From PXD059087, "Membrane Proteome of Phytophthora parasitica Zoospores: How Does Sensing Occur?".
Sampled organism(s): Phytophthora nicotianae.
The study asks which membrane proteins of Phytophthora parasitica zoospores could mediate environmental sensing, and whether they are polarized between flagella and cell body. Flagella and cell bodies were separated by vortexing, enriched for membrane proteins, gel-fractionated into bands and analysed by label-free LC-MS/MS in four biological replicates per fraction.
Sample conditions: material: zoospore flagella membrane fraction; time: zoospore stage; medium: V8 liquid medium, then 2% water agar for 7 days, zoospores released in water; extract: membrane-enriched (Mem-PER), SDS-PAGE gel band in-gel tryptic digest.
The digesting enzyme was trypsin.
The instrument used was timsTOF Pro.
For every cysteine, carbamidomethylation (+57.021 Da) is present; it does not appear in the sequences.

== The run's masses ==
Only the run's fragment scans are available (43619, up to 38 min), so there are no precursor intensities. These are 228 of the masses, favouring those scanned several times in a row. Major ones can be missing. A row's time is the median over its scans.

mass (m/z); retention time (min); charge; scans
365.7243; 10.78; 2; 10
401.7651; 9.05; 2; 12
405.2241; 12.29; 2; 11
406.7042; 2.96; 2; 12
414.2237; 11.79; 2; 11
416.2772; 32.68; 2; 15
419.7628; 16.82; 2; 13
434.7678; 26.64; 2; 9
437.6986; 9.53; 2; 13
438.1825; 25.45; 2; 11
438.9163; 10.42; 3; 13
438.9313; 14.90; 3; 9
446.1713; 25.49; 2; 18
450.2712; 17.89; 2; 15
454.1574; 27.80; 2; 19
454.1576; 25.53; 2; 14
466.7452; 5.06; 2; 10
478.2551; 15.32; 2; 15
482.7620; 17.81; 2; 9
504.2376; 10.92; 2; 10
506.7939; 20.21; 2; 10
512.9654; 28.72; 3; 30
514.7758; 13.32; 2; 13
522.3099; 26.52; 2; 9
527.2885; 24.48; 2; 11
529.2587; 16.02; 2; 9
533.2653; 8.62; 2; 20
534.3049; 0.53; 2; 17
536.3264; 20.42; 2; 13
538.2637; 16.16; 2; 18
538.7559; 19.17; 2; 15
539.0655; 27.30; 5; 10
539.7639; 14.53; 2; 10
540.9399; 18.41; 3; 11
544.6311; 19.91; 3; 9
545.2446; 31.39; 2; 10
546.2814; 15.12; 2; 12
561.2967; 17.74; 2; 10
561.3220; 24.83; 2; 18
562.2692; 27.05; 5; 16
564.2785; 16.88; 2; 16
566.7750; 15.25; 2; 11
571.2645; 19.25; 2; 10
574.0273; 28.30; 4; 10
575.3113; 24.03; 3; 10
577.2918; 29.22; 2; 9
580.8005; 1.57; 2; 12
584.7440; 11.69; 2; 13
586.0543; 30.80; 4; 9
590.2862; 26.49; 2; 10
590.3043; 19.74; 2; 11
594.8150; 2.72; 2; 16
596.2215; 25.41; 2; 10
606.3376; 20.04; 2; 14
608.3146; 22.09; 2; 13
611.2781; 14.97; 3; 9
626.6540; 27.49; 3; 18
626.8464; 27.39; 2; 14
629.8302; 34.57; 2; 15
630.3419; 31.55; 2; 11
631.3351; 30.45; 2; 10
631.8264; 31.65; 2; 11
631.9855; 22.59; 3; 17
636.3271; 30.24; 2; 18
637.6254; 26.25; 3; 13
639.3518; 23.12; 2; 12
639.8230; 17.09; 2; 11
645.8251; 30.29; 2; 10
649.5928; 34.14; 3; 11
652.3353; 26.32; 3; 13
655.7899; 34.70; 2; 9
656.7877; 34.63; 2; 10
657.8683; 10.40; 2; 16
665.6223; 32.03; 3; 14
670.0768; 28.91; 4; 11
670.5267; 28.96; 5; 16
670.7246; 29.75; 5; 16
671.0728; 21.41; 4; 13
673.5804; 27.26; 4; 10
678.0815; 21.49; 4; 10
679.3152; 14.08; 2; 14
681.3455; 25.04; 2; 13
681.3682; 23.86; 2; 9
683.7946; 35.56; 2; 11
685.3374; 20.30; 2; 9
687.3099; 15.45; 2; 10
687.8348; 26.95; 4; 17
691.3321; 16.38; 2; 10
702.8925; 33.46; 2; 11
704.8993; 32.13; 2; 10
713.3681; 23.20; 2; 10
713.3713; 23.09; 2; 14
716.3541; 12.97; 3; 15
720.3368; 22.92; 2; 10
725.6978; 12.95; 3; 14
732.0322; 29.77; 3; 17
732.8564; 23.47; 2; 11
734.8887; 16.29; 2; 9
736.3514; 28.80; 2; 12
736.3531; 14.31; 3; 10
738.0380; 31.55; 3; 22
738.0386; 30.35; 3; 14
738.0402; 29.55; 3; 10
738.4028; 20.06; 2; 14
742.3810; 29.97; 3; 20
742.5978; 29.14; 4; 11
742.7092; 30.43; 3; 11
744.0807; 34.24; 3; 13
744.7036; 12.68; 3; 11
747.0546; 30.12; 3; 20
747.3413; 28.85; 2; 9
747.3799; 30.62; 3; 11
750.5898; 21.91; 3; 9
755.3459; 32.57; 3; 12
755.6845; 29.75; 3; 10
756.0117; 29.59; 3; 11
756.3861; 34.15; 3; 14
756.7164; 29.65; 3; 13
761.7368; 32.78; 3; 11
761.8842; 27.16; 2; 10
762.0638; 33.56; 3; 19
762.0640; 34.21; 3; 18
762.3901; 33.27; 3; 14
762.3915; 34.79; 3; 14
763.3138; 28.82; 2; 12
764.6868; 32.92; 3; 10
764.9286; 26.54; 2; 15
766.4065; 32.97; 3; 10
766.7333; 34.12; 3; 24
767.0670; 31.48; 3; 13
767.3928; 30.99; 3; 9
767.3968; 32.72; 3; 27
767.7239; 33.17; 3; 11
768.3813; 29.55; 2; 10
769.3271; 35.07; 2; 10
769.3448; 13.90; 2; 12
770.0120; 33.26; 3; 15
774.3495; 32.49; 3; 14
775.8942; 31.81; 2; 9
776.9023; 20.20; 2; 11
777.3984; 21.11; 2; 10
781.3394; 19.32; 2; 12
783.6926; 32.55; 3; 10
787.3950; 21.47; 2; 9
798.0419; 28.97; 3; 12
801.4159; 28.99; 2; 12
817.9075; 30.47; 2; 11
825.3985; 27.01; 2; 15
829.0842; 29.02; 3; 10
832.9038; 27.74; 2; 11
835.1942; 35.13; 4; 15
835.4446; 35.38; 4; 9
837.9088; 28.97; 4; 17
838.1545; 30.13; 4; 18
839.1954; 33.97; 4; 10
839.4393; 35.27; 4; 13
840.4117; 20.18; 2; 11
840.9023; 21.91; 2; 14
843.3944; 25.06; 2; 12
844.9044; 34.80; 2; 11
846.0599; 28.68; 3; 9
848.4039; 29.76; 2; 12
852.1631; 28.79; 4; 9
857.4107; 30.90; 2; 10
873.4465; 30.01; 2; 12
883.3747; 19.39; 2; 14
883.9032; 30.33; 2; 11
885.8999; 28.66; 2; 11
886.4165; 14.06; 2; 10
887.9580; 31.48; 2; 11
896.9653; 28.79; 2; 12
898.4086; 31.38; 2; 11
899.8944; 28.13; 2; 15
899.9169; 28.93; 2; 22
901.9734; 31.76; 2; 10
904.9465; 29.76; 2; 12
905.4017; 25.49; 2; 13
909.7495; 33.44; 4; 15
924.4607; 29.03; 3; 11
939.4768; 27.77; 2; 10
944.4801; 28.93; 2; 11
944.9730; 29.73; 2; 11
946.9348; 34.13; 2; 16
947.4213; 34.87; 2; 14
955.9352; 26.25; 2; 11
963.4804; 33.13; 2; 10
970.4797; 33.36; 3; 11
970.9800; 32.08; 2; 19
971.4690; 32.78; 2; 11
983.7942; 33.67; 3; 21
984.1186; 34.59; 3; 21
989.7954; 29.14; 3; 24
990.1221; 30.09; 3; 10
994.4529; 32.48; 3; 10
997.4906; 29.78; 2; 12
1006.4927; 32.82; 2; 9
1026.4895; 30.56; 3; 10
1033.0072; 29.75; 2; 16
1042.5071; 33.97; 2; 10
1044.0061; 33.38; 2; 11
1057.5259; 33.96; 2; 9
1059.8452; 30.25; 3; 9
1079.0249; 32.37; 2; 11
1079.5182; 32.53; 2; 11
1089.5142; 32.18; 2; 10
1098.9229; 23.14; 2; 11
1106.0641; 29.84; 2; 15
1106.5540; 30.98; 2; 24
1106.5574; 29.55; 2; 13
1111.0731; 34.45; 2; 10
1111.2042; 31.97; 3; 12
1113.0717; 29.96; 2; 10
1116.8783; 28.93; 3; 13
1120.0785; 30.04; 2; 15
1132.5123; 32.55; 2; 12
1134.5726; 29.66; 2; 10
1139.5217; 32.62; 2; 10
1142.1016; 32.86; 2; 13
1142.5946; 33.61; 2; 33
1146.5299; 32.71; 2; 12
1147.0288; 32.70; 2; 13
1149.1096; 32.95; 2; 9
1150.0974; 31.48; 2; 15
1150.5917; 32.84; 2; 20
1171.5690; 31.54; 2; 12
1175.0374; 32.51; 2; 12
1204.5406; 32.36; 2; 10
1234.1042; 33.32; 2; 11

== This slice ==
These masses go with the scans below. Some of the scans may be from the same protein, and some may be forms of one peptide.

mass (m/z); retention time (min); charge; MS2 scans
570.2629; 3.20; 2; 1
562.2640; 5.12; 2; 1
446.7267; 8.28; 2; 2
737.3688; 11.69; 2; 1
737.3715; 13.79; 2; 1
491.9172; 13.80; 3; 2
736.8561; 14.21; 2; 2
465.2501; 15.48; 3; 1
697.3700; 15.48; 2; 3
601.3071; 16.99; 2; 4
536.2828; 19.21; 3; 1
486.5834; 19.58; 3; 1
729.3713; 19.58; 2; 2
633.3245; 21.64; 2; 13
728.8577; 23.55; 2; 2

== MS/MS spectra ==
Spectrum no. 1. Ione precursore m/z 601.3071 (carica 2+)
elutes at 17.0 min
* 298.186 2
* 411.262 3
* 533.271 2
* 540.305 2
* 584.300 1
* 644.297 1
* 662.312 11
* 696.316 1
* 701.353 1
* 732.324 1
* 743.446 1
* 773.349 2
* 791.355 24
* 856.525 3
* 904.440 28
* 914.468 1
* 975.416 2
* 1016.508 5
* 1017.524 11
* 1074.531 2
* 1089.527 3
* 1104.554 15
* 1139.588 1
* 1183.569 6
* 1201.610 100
Interpreted peaks: 533.271 = y4 | 662.312 = y5 | 791.355 = y6 | 904.440 = y7 | 1017.524 = y8 | 1104.554 = y9 | 411.262 = b4 | 540.305 = b5 | 644.297 = y5-H2O | 773.349 = y6-H2O | 1201.610 = parent
Peptide call: PSILEEETQR
Match confidence: confident, 99%
Alternatives: nothing close
From: V-type proton ATPase subunit G (AM587_10006518, W2G8G5)

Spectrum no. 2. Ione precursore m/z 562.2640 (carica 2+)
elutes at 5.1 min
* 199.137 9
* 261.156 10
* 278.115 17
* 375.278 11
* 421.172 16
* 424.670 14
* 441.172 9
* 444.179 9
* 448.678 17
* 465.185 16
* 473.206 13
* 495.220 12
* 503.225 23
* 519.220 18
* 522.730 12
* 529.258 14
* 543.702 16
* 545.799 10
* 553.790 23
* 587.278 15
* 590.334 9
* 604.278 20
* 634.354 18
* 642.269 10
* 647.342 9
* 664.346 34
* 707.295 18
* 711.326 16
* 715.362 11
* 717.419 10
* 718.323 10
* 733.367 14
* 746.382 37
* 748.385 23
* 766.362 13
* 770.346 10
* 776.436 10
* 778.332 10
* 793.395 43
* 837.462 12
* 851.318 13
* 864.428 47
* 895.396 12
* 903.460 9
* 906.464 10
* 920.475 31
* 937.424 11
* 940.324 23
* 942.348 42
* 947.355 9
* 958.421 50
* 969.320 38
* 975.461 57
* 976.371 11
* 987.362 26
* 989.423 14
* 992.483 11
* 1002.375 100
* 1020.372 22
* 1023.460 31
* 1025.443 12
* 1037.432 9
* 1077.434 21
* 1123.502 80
Interpreted peaks: 261.156 = y2 | 664.346 = y5 | 793.395 = y6 | 864.428 = y7 | 992.483 = y8 | 975.461 = y8-NH3
Peptide call: MQAEFQQNK
Match confidence: confident, 98%
Alternatives: nothing close
From: V-type proton ATPase subunit G (AM587_10006518, W2G8G5)

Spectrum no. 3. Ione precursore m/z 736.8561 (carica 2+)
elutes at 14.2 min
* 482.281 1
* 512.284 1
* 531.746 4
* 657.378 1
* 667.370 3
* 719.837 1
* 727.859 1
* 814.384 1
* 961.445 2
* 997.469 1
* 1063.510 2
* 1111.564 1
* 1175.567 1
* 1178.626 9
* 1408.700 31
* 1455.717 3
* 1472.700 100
Interpreted peaks: 482.281 = y4 | 667.370 = y6 | 814.384 = y7 | 961.445 = y8 | 531.746 = y9++ | 1175.567 = y10 | 1111.564 = y10-CH4SO | 727.859 = parent-H2O++ | 1472.700 = parent
Peptide call: [-17.0265]-QSVITM[+15.9949]M[+15.9949]GQHAVR
Match confidence: probable, 90%
Alternatives: nothing close
From: V-type proton ATPase subunit G (AM587_10006518, W2G8G5)

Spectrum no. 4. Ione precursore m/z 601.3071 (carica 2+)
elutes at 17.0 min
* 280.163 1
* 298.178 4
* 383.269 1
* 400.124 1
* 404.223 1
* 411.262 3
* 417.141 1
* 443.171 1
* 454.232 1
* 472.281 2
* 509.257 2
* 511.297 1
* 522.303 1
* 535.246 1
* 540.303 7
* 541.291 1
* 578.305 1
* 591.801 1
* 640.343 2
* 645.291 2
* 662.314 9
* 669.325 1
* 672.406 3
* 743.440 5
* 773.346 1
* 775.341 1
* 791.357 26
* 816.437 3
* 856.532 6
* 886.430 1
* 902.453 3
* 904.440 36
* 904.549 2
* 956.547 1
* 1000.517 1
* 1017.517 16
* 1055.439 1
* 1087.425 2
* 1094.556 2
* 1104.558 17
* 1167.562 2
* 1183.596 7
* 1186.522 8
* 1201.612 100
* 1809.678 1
The same precursor as scan 1 and at about the same time. Shared peaks include that scan's b4, b5, y5, y6, y7, y8 and y9.
Interpreted peaks: 404.223 = y3 | 662.314 = y5 | 791.357 = y6 | 904.440 = y7 | 1017.517 = y8 | 1104.558 = y9 | 298.178 = b3 | 411.262 = b4 | 540.303 = b5 | 645.291 = y5-NH3 | 773.346 = y6-H2O | 886.430 = y7-H2O | 280.163 = b3-H2O | 383.269 = a4 | 1201.612 = parent
Peptide call: PSILEEETQR
Match confidence: confident, 99%
Alternatives: nothing close
From: V-type proton ATPase subunit G (AM587_10006518, W2G8G5)

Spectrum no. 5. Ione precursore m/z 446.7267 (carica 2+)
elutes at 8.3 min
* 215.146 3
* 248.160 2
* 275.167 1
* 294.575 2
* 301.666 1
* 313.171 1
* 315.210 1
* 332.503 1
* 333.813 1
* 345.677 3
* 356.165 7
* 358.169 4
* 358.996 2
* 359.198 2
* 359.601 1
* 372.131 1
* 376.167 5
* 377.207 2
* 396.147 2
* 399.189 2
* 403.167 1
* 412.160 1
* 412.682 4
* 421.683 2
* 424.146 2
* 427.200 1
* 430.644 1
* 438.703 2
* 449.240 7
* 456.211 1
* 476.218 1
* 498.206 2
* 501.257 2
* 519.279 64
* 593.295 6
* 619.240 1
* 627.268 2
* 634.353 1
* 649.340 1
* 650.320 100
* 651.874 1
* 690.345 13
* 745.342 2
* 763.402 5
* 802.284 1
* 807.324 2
Interpreted peaks: 248.160 = y2 | 377.207 = y3 | 519.279 = y5 | 650.320 = y6 | 763.402 = y7 | 359.198 = y3-H2O | 356.165 = b3-H2O | 427.200 = b4-H2O | 403.167 = internal MAAE
Peptide call: ELMAAETK
Match confidence: confident, 99%
Alternatives: nothing close
From: V-type proton ATPase subunit G (AM587_10006518, W2G8G5)

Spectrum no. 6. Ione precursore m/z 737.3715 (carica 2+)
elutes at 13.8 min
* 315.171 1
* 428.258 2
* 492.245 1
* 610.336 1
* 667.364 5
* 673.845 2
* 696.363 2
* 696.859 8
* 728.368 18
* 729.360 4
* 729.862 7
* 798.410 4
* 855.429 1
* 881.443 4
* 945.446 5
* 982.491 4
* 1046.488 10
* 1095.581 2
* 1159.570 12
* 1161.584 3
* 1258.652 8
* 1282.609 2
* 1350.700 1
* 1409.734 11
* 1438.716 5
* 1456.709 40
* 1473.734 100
Interpreted peaks: 610.336 = y5 | 667.364 = y6 | 798.410 = y7 | 945.446 = y8 | 1046.488 = y9 | 1159.570 = y10 | 1258.652 = y11 | 315.171 = b3 | 428.258 = b4 | 881.443 = y8-CH4SO | 982.491 = y9-CH4SO | 1095.581 = y10-CH4SO | 1282.609 = b12-NH3 | 728.368 = parent-H2O++ | 1473.734 = parent
Peptide call: QSVITM[+15.9949]MGQHAVR
Match confidence: confident, 98%
Alternatives: nothing close
From: V-type proton ATPase subunit G (AM587_10006518, W2G8G5)

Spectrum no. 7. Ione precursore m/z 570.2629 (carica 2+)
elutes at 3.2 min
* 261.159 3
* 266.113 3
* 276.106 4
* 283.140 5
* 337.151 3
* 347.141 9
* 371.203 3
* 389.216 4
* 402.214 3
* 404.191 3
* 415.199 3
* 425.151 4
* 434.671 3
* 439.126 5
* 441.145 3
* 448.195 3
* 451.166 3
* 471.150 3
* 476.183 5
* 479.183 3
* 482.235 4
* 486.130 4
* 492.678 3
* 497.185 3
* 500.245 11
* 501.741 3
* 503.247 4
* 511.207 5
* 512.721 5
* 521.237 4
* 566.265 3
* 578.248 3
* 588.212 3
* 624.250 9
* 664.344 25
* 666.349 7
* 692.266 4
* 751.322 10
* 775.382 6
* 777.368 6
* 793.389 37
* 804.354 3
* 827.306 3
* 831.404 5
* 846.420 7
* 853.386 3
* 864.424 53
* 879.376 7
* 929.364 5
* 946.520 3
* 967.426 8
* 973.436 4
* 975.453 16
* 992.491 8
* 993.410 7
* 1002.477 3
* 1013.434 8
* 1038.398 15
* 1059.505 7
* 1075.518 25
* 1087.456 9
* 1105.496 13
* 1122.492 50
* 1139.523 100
Compared with scan 2, this peptide measures about 16.00 Da heavier. Recurring here: that scan's y2, y5, y6, y7 and y8.
Interpreted peaks: 261.159 = y2 | 389.216 = y3 | 664.344 = y5 | 793.389 = y6 | 864.424 = y7 | 992.491 = y8 | 276.106 = b2 | 347.141 = b3 | 476.183 = b4 | 751.322 = b6 | 879.376 = b7 | 993.410 = b8 | 500.245 = y4-NH3 | 775.382 = y6-H2O | 846.420 = y7-H2O | 975.453 = y8-NH3 | 283.140 = b3-CH4SO | 1139.523 = parent
Peptide call: M[+15.9949]QAEFQQNK
Match confidence: confident, 99%
Alternatives: nothing close
From: V-type proton ATPase subunit G (AM587_10006518, W2G8G5)

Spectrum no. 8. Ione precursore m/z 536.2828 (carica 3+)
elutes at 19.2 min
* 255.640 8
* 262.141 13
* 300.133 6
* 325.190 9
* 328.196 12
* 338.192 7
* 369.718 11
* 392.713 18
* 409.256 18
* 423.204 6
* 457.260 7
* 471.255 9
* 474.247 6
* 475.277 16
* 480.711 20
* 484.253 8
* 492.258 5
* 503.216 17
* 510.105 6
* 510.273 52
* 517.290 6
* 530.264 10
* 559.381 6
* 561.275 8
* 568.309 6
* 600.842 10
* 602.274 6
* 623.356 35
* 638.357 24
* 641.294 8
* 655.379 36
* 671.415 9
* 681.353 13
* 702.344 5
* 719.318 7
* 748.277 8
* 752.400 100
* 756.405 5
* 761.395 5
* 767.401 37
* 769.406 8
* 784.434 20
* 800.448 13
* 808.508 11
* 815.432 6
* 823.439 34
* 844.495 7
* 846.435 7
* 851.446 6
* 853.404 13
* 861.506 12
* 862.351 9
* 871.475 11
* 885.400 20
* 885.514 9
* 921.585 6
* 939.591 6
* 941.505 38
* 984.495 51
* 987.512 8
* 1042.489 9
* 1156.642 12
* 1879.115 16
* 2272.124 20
Interpreted peaks: 510.273 = y4 | 255.640 = y4++ | 623.356 = y5 | 752.400 = y6 | 823.439 = y7 | 655.379 = b6 | 328.196 = b6++ | 784.434 = b7 | 392.713 = b7++ | 984.495 = b9 | 492.258 = y4-H2O | 325.190 = b3-NH3 | 638.357 = b6-NH3 | 767.401 = b7-NH3
Peptide call: QAK[+14.0157]LEAEAEITAYR
Match confidence: unlikely, 30%
Alternatives: QAKLE[+14.0157]AEAEITAYR - unlikely, 5%; other - likely, 65%
The doubt is over which residue is modified.
From: V-type proton ATPase subunit G (AM587_10006518, W2G8G5), if the peptide is right

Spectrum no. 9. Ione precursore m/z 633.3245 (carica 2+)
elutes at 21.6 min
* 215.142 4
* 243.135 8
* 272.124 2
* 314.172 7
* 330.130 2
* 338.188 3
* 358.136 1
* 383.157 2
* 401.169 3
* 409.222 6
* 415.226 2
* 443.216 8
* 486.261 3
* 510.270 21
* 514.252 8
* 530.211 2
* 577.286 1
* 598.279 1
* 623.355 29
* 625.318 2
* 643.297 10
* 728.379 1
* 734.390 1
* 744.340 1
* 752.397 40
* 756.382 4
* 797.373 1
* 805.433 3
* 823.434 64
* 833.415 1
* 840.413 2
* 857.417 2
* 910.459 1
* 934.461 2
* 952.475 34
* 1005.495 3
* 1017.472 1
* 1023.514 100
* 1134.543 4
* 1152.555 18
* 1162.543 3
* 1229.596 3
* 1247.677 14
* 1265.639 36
Interpreted peaks: 338.188 = y2 | 409.222 = y3 | 510.270 = y4 | 623.355 = y5 | 752.397 = y6 | 823.434 = y7 | 952.475 = y8 | 1023.514 = y9 | 1152.555 = y10 | 243.135 = b2 | 314.172 = b3 | 443.216 = b4 | 514.252 = b5 | 643.297 = b6 | 756.382 = b7 | 734.390 = y6-H2O | 934.461 = y8-H2O | 1005.495 = y9-H2O | 1134.543 = y10-H2O | 910.459 = b9-H2O | 215.142 = a2 | 486.261 = a5 | 1265.639 = parent | 272.124 = internal AEA | 330.130 = internal EAE | 401.169 = internal EAEA
Peptide call: LEAEAEITAYR
Match confidence: confident, 99%
Alternatives: nothing close
From: V-type proton ATPase subunit G (AM587_10006518, W2G8G5)

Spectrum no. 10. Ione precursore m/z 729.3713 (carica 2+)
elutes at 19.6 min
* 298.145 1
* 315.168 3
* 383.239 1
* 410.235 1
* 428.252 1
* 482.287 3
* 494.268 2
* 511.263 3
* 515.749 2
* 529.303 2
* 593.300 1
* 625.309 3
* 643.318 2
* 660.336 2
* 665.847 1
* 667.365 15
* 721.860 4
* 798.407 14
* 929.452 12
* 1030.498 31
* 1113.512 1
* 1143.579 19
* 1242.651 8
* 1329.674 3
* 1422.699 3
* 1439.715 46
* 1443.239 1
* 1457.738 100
Compared with scan 6, this peptide measures about 16.00 Da lighter. Shared peaks include that scan's b3, b4, y6 and y7. Moved by the same mass: scan 6's y8 to 929.452, y9 to 1030.498, y10 to 1143.579, y11 to 1242.651.
Interpreted peaks: 482.287 = y4 | 667.365 = y6 | 798.407 = y7 | 929.452 = y8 | 1030.498 = y9 | 515.749 = y9++ | 1143.579 = y10 | 1242.651 = y11 | 1329.674 = y12 | 315.168 = b3 | 428.252 = b4 | 529.303 = b5 | 660.336 = b6 | 1113.512 = b10 | 298.145 = b3-NH3 | 410.235 = b4-H2O | 643.318 = b6-NH3 | 1457.738 = parent
Peptide call: QSVITMMGQHAVR
Match confidence: confident, 99%
Alternatives: nothing close
From: V-type proton ATPase subunit G (AM587_10006518, W2G8G5)

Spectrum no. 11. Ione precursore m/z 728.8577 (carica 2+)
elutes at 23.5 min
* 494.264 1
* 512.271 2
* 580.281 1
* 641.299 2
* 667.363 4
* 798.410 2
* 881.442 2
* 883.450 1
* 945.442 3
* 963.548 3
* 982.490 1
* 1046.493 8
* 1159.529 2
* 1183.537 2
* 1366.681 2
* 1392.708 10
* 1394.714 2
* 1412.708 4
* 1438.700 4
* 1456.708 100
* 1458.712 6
Compared with scan 6, the neutral mass is about 17.03 Da lighter. Shared peaks include that scan's y6, y7, y8 and y9.
Interpreted peaks: 667.363 = y6 | 798.410 = y7 | 945.442 = y8 | 1046.493 = y9 | 580.281 = y10++ | 512.271 = b5 | 1183.537 = b11 | 881.442 = y8-CH4SO | 982.490 = y9-CH4SO | 494.264 = b5-H2O | 641.299 = b6-H2O | 1456.708 = parent
Peptide call: [-17.0265]-QSVITM[+15.9949]MGQHAVR
Match confidence: confident, 98%
Alternatives: nothing close
From: V-type proton ATPase subunit G (AM587_10006518, W2G8G5)

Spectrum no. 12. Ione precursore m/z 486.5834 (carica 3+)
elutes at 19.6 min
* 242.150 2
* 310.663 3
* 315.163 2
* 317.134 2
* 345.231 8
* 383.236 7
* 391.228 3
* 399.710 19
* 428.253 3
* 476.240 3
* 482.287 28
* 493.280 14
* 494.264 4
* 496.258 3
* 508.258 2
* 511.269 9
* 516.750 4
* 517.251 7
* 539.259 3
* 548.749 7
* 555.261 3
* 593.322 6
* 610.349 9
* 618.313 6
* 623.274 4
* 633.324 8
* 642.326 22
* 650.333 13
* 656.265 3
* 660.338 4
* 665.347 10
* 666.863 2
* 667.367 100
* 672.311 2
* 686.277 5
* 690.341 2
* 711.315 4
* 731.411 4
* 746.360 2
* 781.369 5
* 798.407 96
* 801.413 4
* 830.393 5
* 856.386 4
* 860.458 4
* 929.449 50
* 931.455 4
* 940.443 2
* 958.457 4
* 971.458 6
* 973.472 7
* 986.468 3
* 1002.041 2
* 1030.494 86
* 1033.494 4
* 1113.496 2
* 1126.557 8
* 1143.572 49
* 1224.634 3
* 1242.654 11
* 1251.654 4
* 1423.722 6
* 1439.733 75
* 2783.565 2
Same neutral mass as scan 10, in a different charge state and at about the same time. Shared peaks include scan 10's b10, y4, y6, y7, y8, y9, y10 and y11.
Interpreted peaks: 345.231 = y3 | 482.287 = y4 | 610.349 = y5 | 667.367 = y6 | 798.407 = y7 | 399.710 = y7++ | 929.449 = y8 | 1030.494 = y9 | 1143.572 = y10 | 1242.654 = y11 | 665.347 = y12++ | 315.163 = b3 | 428.253 = b4 | 660.338 = b6 | 1113.496 = b10 | 642.326 = b12++ | 593.322 = y5-NH3 | 650.333 = y6-NH3 | 781.369 = y7-NH3 | 1126.557 = y10-NH3 | 1224.634 = y11-H2O | 830.393 = b8-H2O | 958.457 = b9-H2O | 548.749 = b10-NH3++ | 633.324 = b12-H2O++
Peptide call: QSVITMMGQHAVR
Match confidence: confident, 99%
Alternatives: nothing close
From: V-type proton ATPase subunit G (AM587_10006518, W2G8G5)

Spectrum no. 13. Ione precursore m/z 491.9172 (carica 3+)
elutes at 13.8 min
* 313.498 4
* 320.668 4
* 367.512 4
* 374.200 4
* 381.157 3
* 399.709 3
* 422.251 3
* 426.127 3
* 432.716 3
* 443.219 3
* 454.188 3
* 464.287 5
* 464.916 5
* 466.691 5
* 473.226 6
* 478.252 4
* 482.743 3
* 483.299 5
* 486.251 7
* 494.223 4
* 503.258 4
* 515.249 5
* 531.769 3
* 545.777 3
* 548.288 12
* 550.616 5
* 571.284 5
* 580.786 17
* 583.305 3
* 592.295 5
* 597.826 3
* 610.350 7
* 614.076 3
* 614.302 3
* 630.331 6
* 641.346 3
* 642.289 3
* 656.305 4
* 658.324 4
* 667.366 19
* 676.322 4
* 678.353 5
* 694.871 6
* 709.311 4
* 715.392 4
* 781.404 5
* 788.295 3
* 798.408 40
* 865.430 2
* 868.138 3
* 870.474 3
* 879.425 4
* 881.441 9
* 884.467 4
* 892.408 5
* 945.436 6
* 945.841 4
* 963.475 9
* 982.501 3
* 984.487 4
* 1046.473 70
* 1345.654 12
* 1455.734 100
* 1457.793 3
Same neutral mass as scan 6, at another charge and at about the same time. Shared peaks include that scan's y5, y6, y7, y8 and y9.
Interpreted peaks: 610.350 = y5 | 667.366 = y6 | 798.408 = y7 | 399.709 = y7++ | 945.436 = y8 | 473.226 = y8++ | 1046.473 = y9 | 1345.654 = y12 | 676.322 = b6 | 881.441 = y8-CH4SO | 571.284 = y10-H2O++ | 658.324 = b6-H2O | 454.188 = internal MGQH
Peptide call: QSVITM[+15.9949]MGQHAVR
Match confidence: confident, 99%
Alternatives: nothing close
From: V-type proton ATPase subunit G (AM587_10006518, W2G8G5)

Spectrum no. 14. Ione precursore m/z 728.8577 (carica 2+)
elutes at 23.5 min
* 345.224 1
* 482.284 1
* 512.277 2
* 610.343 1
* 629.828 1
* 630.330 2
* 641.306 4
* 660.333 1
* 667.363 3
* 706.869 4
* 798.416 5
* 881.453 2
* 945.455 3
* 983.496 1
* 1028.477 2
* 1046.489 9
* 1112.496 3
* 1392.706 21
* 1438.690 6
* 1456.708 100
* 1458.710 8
Same precursor as scan 11 and at about the same time. The peaks in common include scan 11's b5, y6, y7, y8 and y9.
Interpreted peaks: 345.224 = y3 | 482.284 = y4 | 610.343 = y5 | 667.363 = y6 | 798.416 = y7 | 945.455 = y8 | 1046.489 = y9 | 629.828 = y11++ | 512.277 = b5 | 1112.496 = b10 | 1028.477 = y9-H2O | 641.306 = b6-H2O | 1456.708 = parent
Peptide call: [-17.0265]-QSVITM[+15.9949]MGQHAVR
Match confidence: confident, 98%
Alternatives: nothing close
From: V-type proton ATPase subunit G (AM587_10006518, W2G8G5)

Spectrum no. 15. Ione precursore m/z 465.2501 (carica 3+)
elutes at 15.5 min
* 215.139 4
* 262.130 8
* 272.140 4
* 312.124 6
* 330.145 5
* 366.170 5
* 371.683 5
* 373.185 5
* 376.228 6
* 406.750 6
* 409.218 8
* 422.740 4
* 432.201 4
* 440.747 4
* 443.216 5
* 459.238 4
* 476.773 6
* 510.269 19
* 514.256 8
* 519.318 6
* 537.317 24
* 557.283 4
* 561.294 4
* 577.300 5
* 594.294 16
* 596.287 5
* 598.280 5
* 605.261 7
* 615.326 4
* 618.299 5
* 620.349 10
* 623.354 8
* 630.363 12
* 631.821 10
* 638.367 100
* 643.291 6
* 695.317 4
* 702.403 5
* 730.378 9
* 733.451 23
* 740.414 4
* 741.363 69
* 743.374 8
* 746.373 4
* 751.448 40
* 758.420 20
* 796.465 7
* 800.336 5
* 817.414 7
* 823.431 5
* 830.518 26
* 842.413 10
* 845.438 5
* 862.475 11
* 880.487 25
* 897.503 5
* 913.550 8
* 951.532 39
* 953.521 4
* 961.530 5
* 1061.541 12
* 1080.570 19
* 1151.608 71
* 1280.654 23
Compared with scan 9, this peptide measures about 128.09 Da heavier. Shared peaks include that scan's b4, b5 and b6. Shifted by that mass: scan 9's y3 to 537.317 (y4 here), y4 to 638.367 (y5 here), y5 to 751.448 (y6 here), y6 to 880.487 (y7 here), y7 to 951.532 (y8 here).
Interpreted peaks: 537.317 = y4 | 638.367 = y5 | 751.448 = y6 | 376.228 = y6++ | 880.487 = y7 | 440.747 = y7++ | 951.532 = y8 | 1080.570 = y9 | 1151.608 = y10 | 1280.654 = y11 | 443.216 = b4 | 514.256 = b5 | 643.291 = b6 | 620.349 = y5-H2O | 862.475 = y7-H2O | 631.821 = y11-H2O++ | 215.139 = a2
Peptide call: LEAEAEITAYRK
Match confidence: confident, 99%
Alternatives: nothing close
From: V-type proton ATPase subunit G (AM587_10006518, W2G8G5)

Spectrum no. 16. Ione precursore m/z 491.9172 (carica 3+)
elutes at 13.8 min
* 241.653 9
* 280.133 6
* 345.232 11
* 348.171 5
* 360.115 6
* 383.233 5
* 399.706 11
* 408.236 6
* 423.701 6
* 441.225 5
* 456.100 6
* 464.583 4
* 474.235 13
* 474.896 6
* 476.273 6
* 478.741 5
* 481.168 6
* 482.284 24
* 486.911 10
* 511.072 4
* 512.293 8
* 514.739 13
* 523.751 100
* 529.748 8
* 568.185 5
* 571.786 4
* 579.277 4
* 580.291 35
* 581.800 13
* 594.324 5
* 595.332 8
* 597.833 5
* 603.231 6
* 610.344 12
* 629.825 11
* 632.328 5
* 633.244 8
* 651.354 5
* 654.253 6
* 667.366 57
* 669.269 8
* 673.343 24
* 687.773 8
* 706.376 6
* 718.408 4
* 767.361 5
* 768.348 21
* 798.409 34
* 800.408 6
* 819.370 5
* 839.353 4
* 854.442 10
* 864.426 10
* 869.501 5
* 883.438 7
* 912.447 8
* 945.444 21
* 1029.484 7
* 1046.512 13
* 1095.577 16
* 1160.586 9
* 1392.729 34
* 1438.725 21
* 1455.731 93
Same precursor as scan 13 and at about the same time. Recurring here: scan 13's y5, y6, y7, y7++ and y8.
Interpreted peaks: 482.284 = y4 | 610.344 = y5 | 667.366 = y6 | 798.409 = y7 | 399.706 = y7++ | 945.444 = y8 | 523.751 = y9++ | 580.291 = y10++ | 629.825 = y11++ | 673.343 = y12++ | 514.739 = y9-H2O++ | 1095.577 = y10-CH4SO
Peptide call: QSVITM[+15.9949]MGQHAVR
Match confidence: confident, 99%
Alternatives: nothing close
From: V-type proton ATPase subunit G (AM587_10006518, W2G8G5)

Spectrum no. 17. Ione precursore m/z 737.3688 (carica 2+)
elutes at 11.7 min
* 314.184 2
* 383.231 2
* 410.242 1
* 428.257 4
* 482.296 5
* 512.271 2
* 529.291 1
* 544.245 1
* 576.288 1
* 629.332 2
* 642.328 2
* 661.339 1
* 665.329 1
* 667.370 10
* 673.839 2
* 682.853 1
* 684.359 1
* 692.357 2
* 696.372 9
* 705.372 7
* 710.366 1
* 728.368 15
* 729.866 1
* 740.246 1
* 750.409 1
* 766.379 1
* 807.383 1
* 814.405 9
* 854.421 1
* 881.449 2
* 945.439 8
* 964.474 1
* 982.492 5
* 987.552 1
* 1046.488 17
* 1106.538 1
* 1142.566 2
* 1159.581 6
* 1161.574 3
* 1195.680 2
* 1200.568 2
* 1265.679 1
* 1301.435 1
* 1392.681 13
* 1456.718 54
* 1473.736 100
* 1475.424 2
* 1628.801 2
The same precursor as scan 6, but 2 min earlier. A modification may sit on another residue here, which would move the fragments between the two sites. Shared peaks include scan 6's b4, y6, y8, y9 and y10.
Interpreted peaks: 482.296 = y4 | 667.370 = y6 | 814.405 = y7 | 945.439 = y8 | 1046.488 = y9 | 1159.581 = y10 | 428.257 = b4 | 529.291 = b5 | 807.383 = b7 | 1200.568 = b11 | 750.409 = y7-CH4SO | 881.449 = y8-CH4SO | 982.492 = y9-CH4SO | 1142.566 = y10-NH3 | 410.242 = b4-H2O | 512.271 = b5-NH3 | 642.328 = b6-H2O | 705.372 = parent-CH4SO++ | 728.368 = parent-H2O++ | 1473.736 = parent
Peptide call: QSVITMM[+15.9949]GQHAVR
Match confidence: confident, 99%
Alternatives: nothing close
From: V-type proton ATPase subunit G (AM587_10006518, W2G8G5)

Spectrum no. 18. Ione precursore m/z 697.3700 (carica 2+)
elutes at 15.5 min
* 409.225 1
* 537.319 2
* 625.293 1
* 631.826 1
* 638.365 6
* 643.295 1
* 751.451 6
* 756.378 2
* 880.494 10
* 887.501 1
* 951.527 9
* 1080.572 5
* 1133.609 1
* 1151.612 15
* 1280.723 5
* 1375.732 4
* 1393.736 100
Same neutral mass as scan 15, in a different charge state and at about the same time. Shared peaks include scan 15's b6, y4, y5, y6, y7, y8, y9 and y10.
Interpreted peaks: 537.319 = y4 | 638.365 = y5 | 751.451 = y6 | 880.494 = y7 | 951.527 = y8 | 1080.572 = y9 | 1151.612 = y10 | 643.295 = b6 | 756.378 = b7 | 1133.609 = y10-H2O | 631.826 = y11-H2O++ | 625.293 = b6-H2O | 1393.736 = parent
Peptide call: LEAEAEITAYRK
Match confidence: confident, 99%
Alternatives: nothing close
From: V-type proton ATPase subunit G (AM587_10006518, W2G8G5)

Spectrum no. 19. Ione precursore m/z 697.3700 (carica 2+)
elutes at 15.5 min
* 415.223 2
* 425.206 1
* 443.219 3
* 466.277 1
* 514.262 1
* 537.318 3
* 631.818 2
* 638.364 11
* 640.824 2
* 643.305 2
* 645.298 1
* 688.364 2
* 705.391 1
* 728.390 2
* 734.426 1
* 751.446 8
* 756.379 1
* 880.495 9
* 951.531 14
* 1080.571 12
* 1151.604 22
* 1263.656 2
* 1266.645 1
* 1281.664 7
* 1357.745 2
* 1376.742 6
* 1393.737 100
Same precursor as scan 18 and at about the same time. Recurring here: scan 18's b7, y4, y5, y6, y7, y8, y9 and y10.
Interpreted peaks: 466.277 = y3 | 537.318 = y4 | 638.364 = y5 | 751.446 = y6 | 880.495 = y7 | 951.531 = y8 | 1080.571 = y9 | 1151.604 = y10 | 640.824 = y11++ | 443.219 = b4 | 643.305 = b6 | 756.379 = b7 | 734.426 = y6-NH3 | 631.818 = y11-H2O++ | 425.206 = b4-H2O | 415.223 = a4 | 688.364 = parent-H2O++ | 1393.737 = parent
Peptide call: LEAEAEITAYRK
Match confidence: confident, 99%
Alternatives: nothing close
From: V-type proton ATPase subunit G (AM587_10006518, W2G8G5)

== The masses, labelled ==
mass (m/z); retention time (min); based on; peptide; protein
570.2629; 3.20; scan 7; M[+15.9949]QAEFQQNK; V-type proton ATPase subunit G (W2G8G5)
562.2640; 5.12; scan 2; MQAEFQQNK; V-type proton ATPase subunit G (W2G8G5)
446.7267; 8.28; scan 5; ELMAAETK; V-type proton ATPase subunit G (W2G8G5)
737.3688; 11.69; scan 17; QSVITMM[+15.9949]GQHAVR; V-type proton ATPase subunit G (W2G8G5)
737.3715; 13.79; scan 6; QSVITM[+15.9949]MGQHAVR; V-type proton ATPase subunit G (W2G8G5)
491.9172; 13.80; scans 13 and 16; QSVITM[+15.9949]MGQHAVR; V-type proton ATPase subunit G (W2G8G5)
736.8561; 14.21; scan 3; [-17.0265]-QSVITM[+15.9949]M[+15.9949]GQHAVR; V-type proton ATPase subunit G (W2G8G5)
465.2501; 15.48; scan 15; LEAEAEITAYRK; V-type proton ATPase subunit G (W2G8G5)
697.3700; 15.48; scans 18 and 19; LEAEAEITAYRK; V-type proton ATPase subunit G (W2G8G5)
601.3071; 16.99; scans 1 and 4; PSILEEETQR; V-type proton ATPase subunit G (W2G8G5)
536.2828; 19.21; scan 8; QAK[+14.0157]LEAEAEITAYR (only a guess); V-type proton ATPase subunit G (W2G8G5), if the peptide is right
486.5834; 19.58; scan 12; QSVITMMGQHAVR; V-type proton ATPase subunit G (W2G8G5)
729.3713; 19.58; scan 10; QSVITMMGQHAVR; V-type proton ATPase subunit G (W2G8G5)
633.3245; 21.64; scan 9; LEAEAEITAYR; V-type proton ATPase subunit G (W2G8G5)
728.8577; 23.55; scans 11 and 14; [-17.0265]-QSVITM[+15.9949]MGQHAVR; V-type proton ATPase subunit G (W2G8G5)

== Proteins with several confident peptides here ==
- Scans 1, 2, 3, 4, 5, 6, 7, 9, 10, 11, 12, 13, 14, 15, 16, 17, 18 and 19: 6 peptides of V-type proton ATPase subunit G (AM587_10006518, W2G8G5). These scans cover residues 9-16, 37-48, 67-76 and 81-102 of its 113 residues. Scan 8 may belong here too.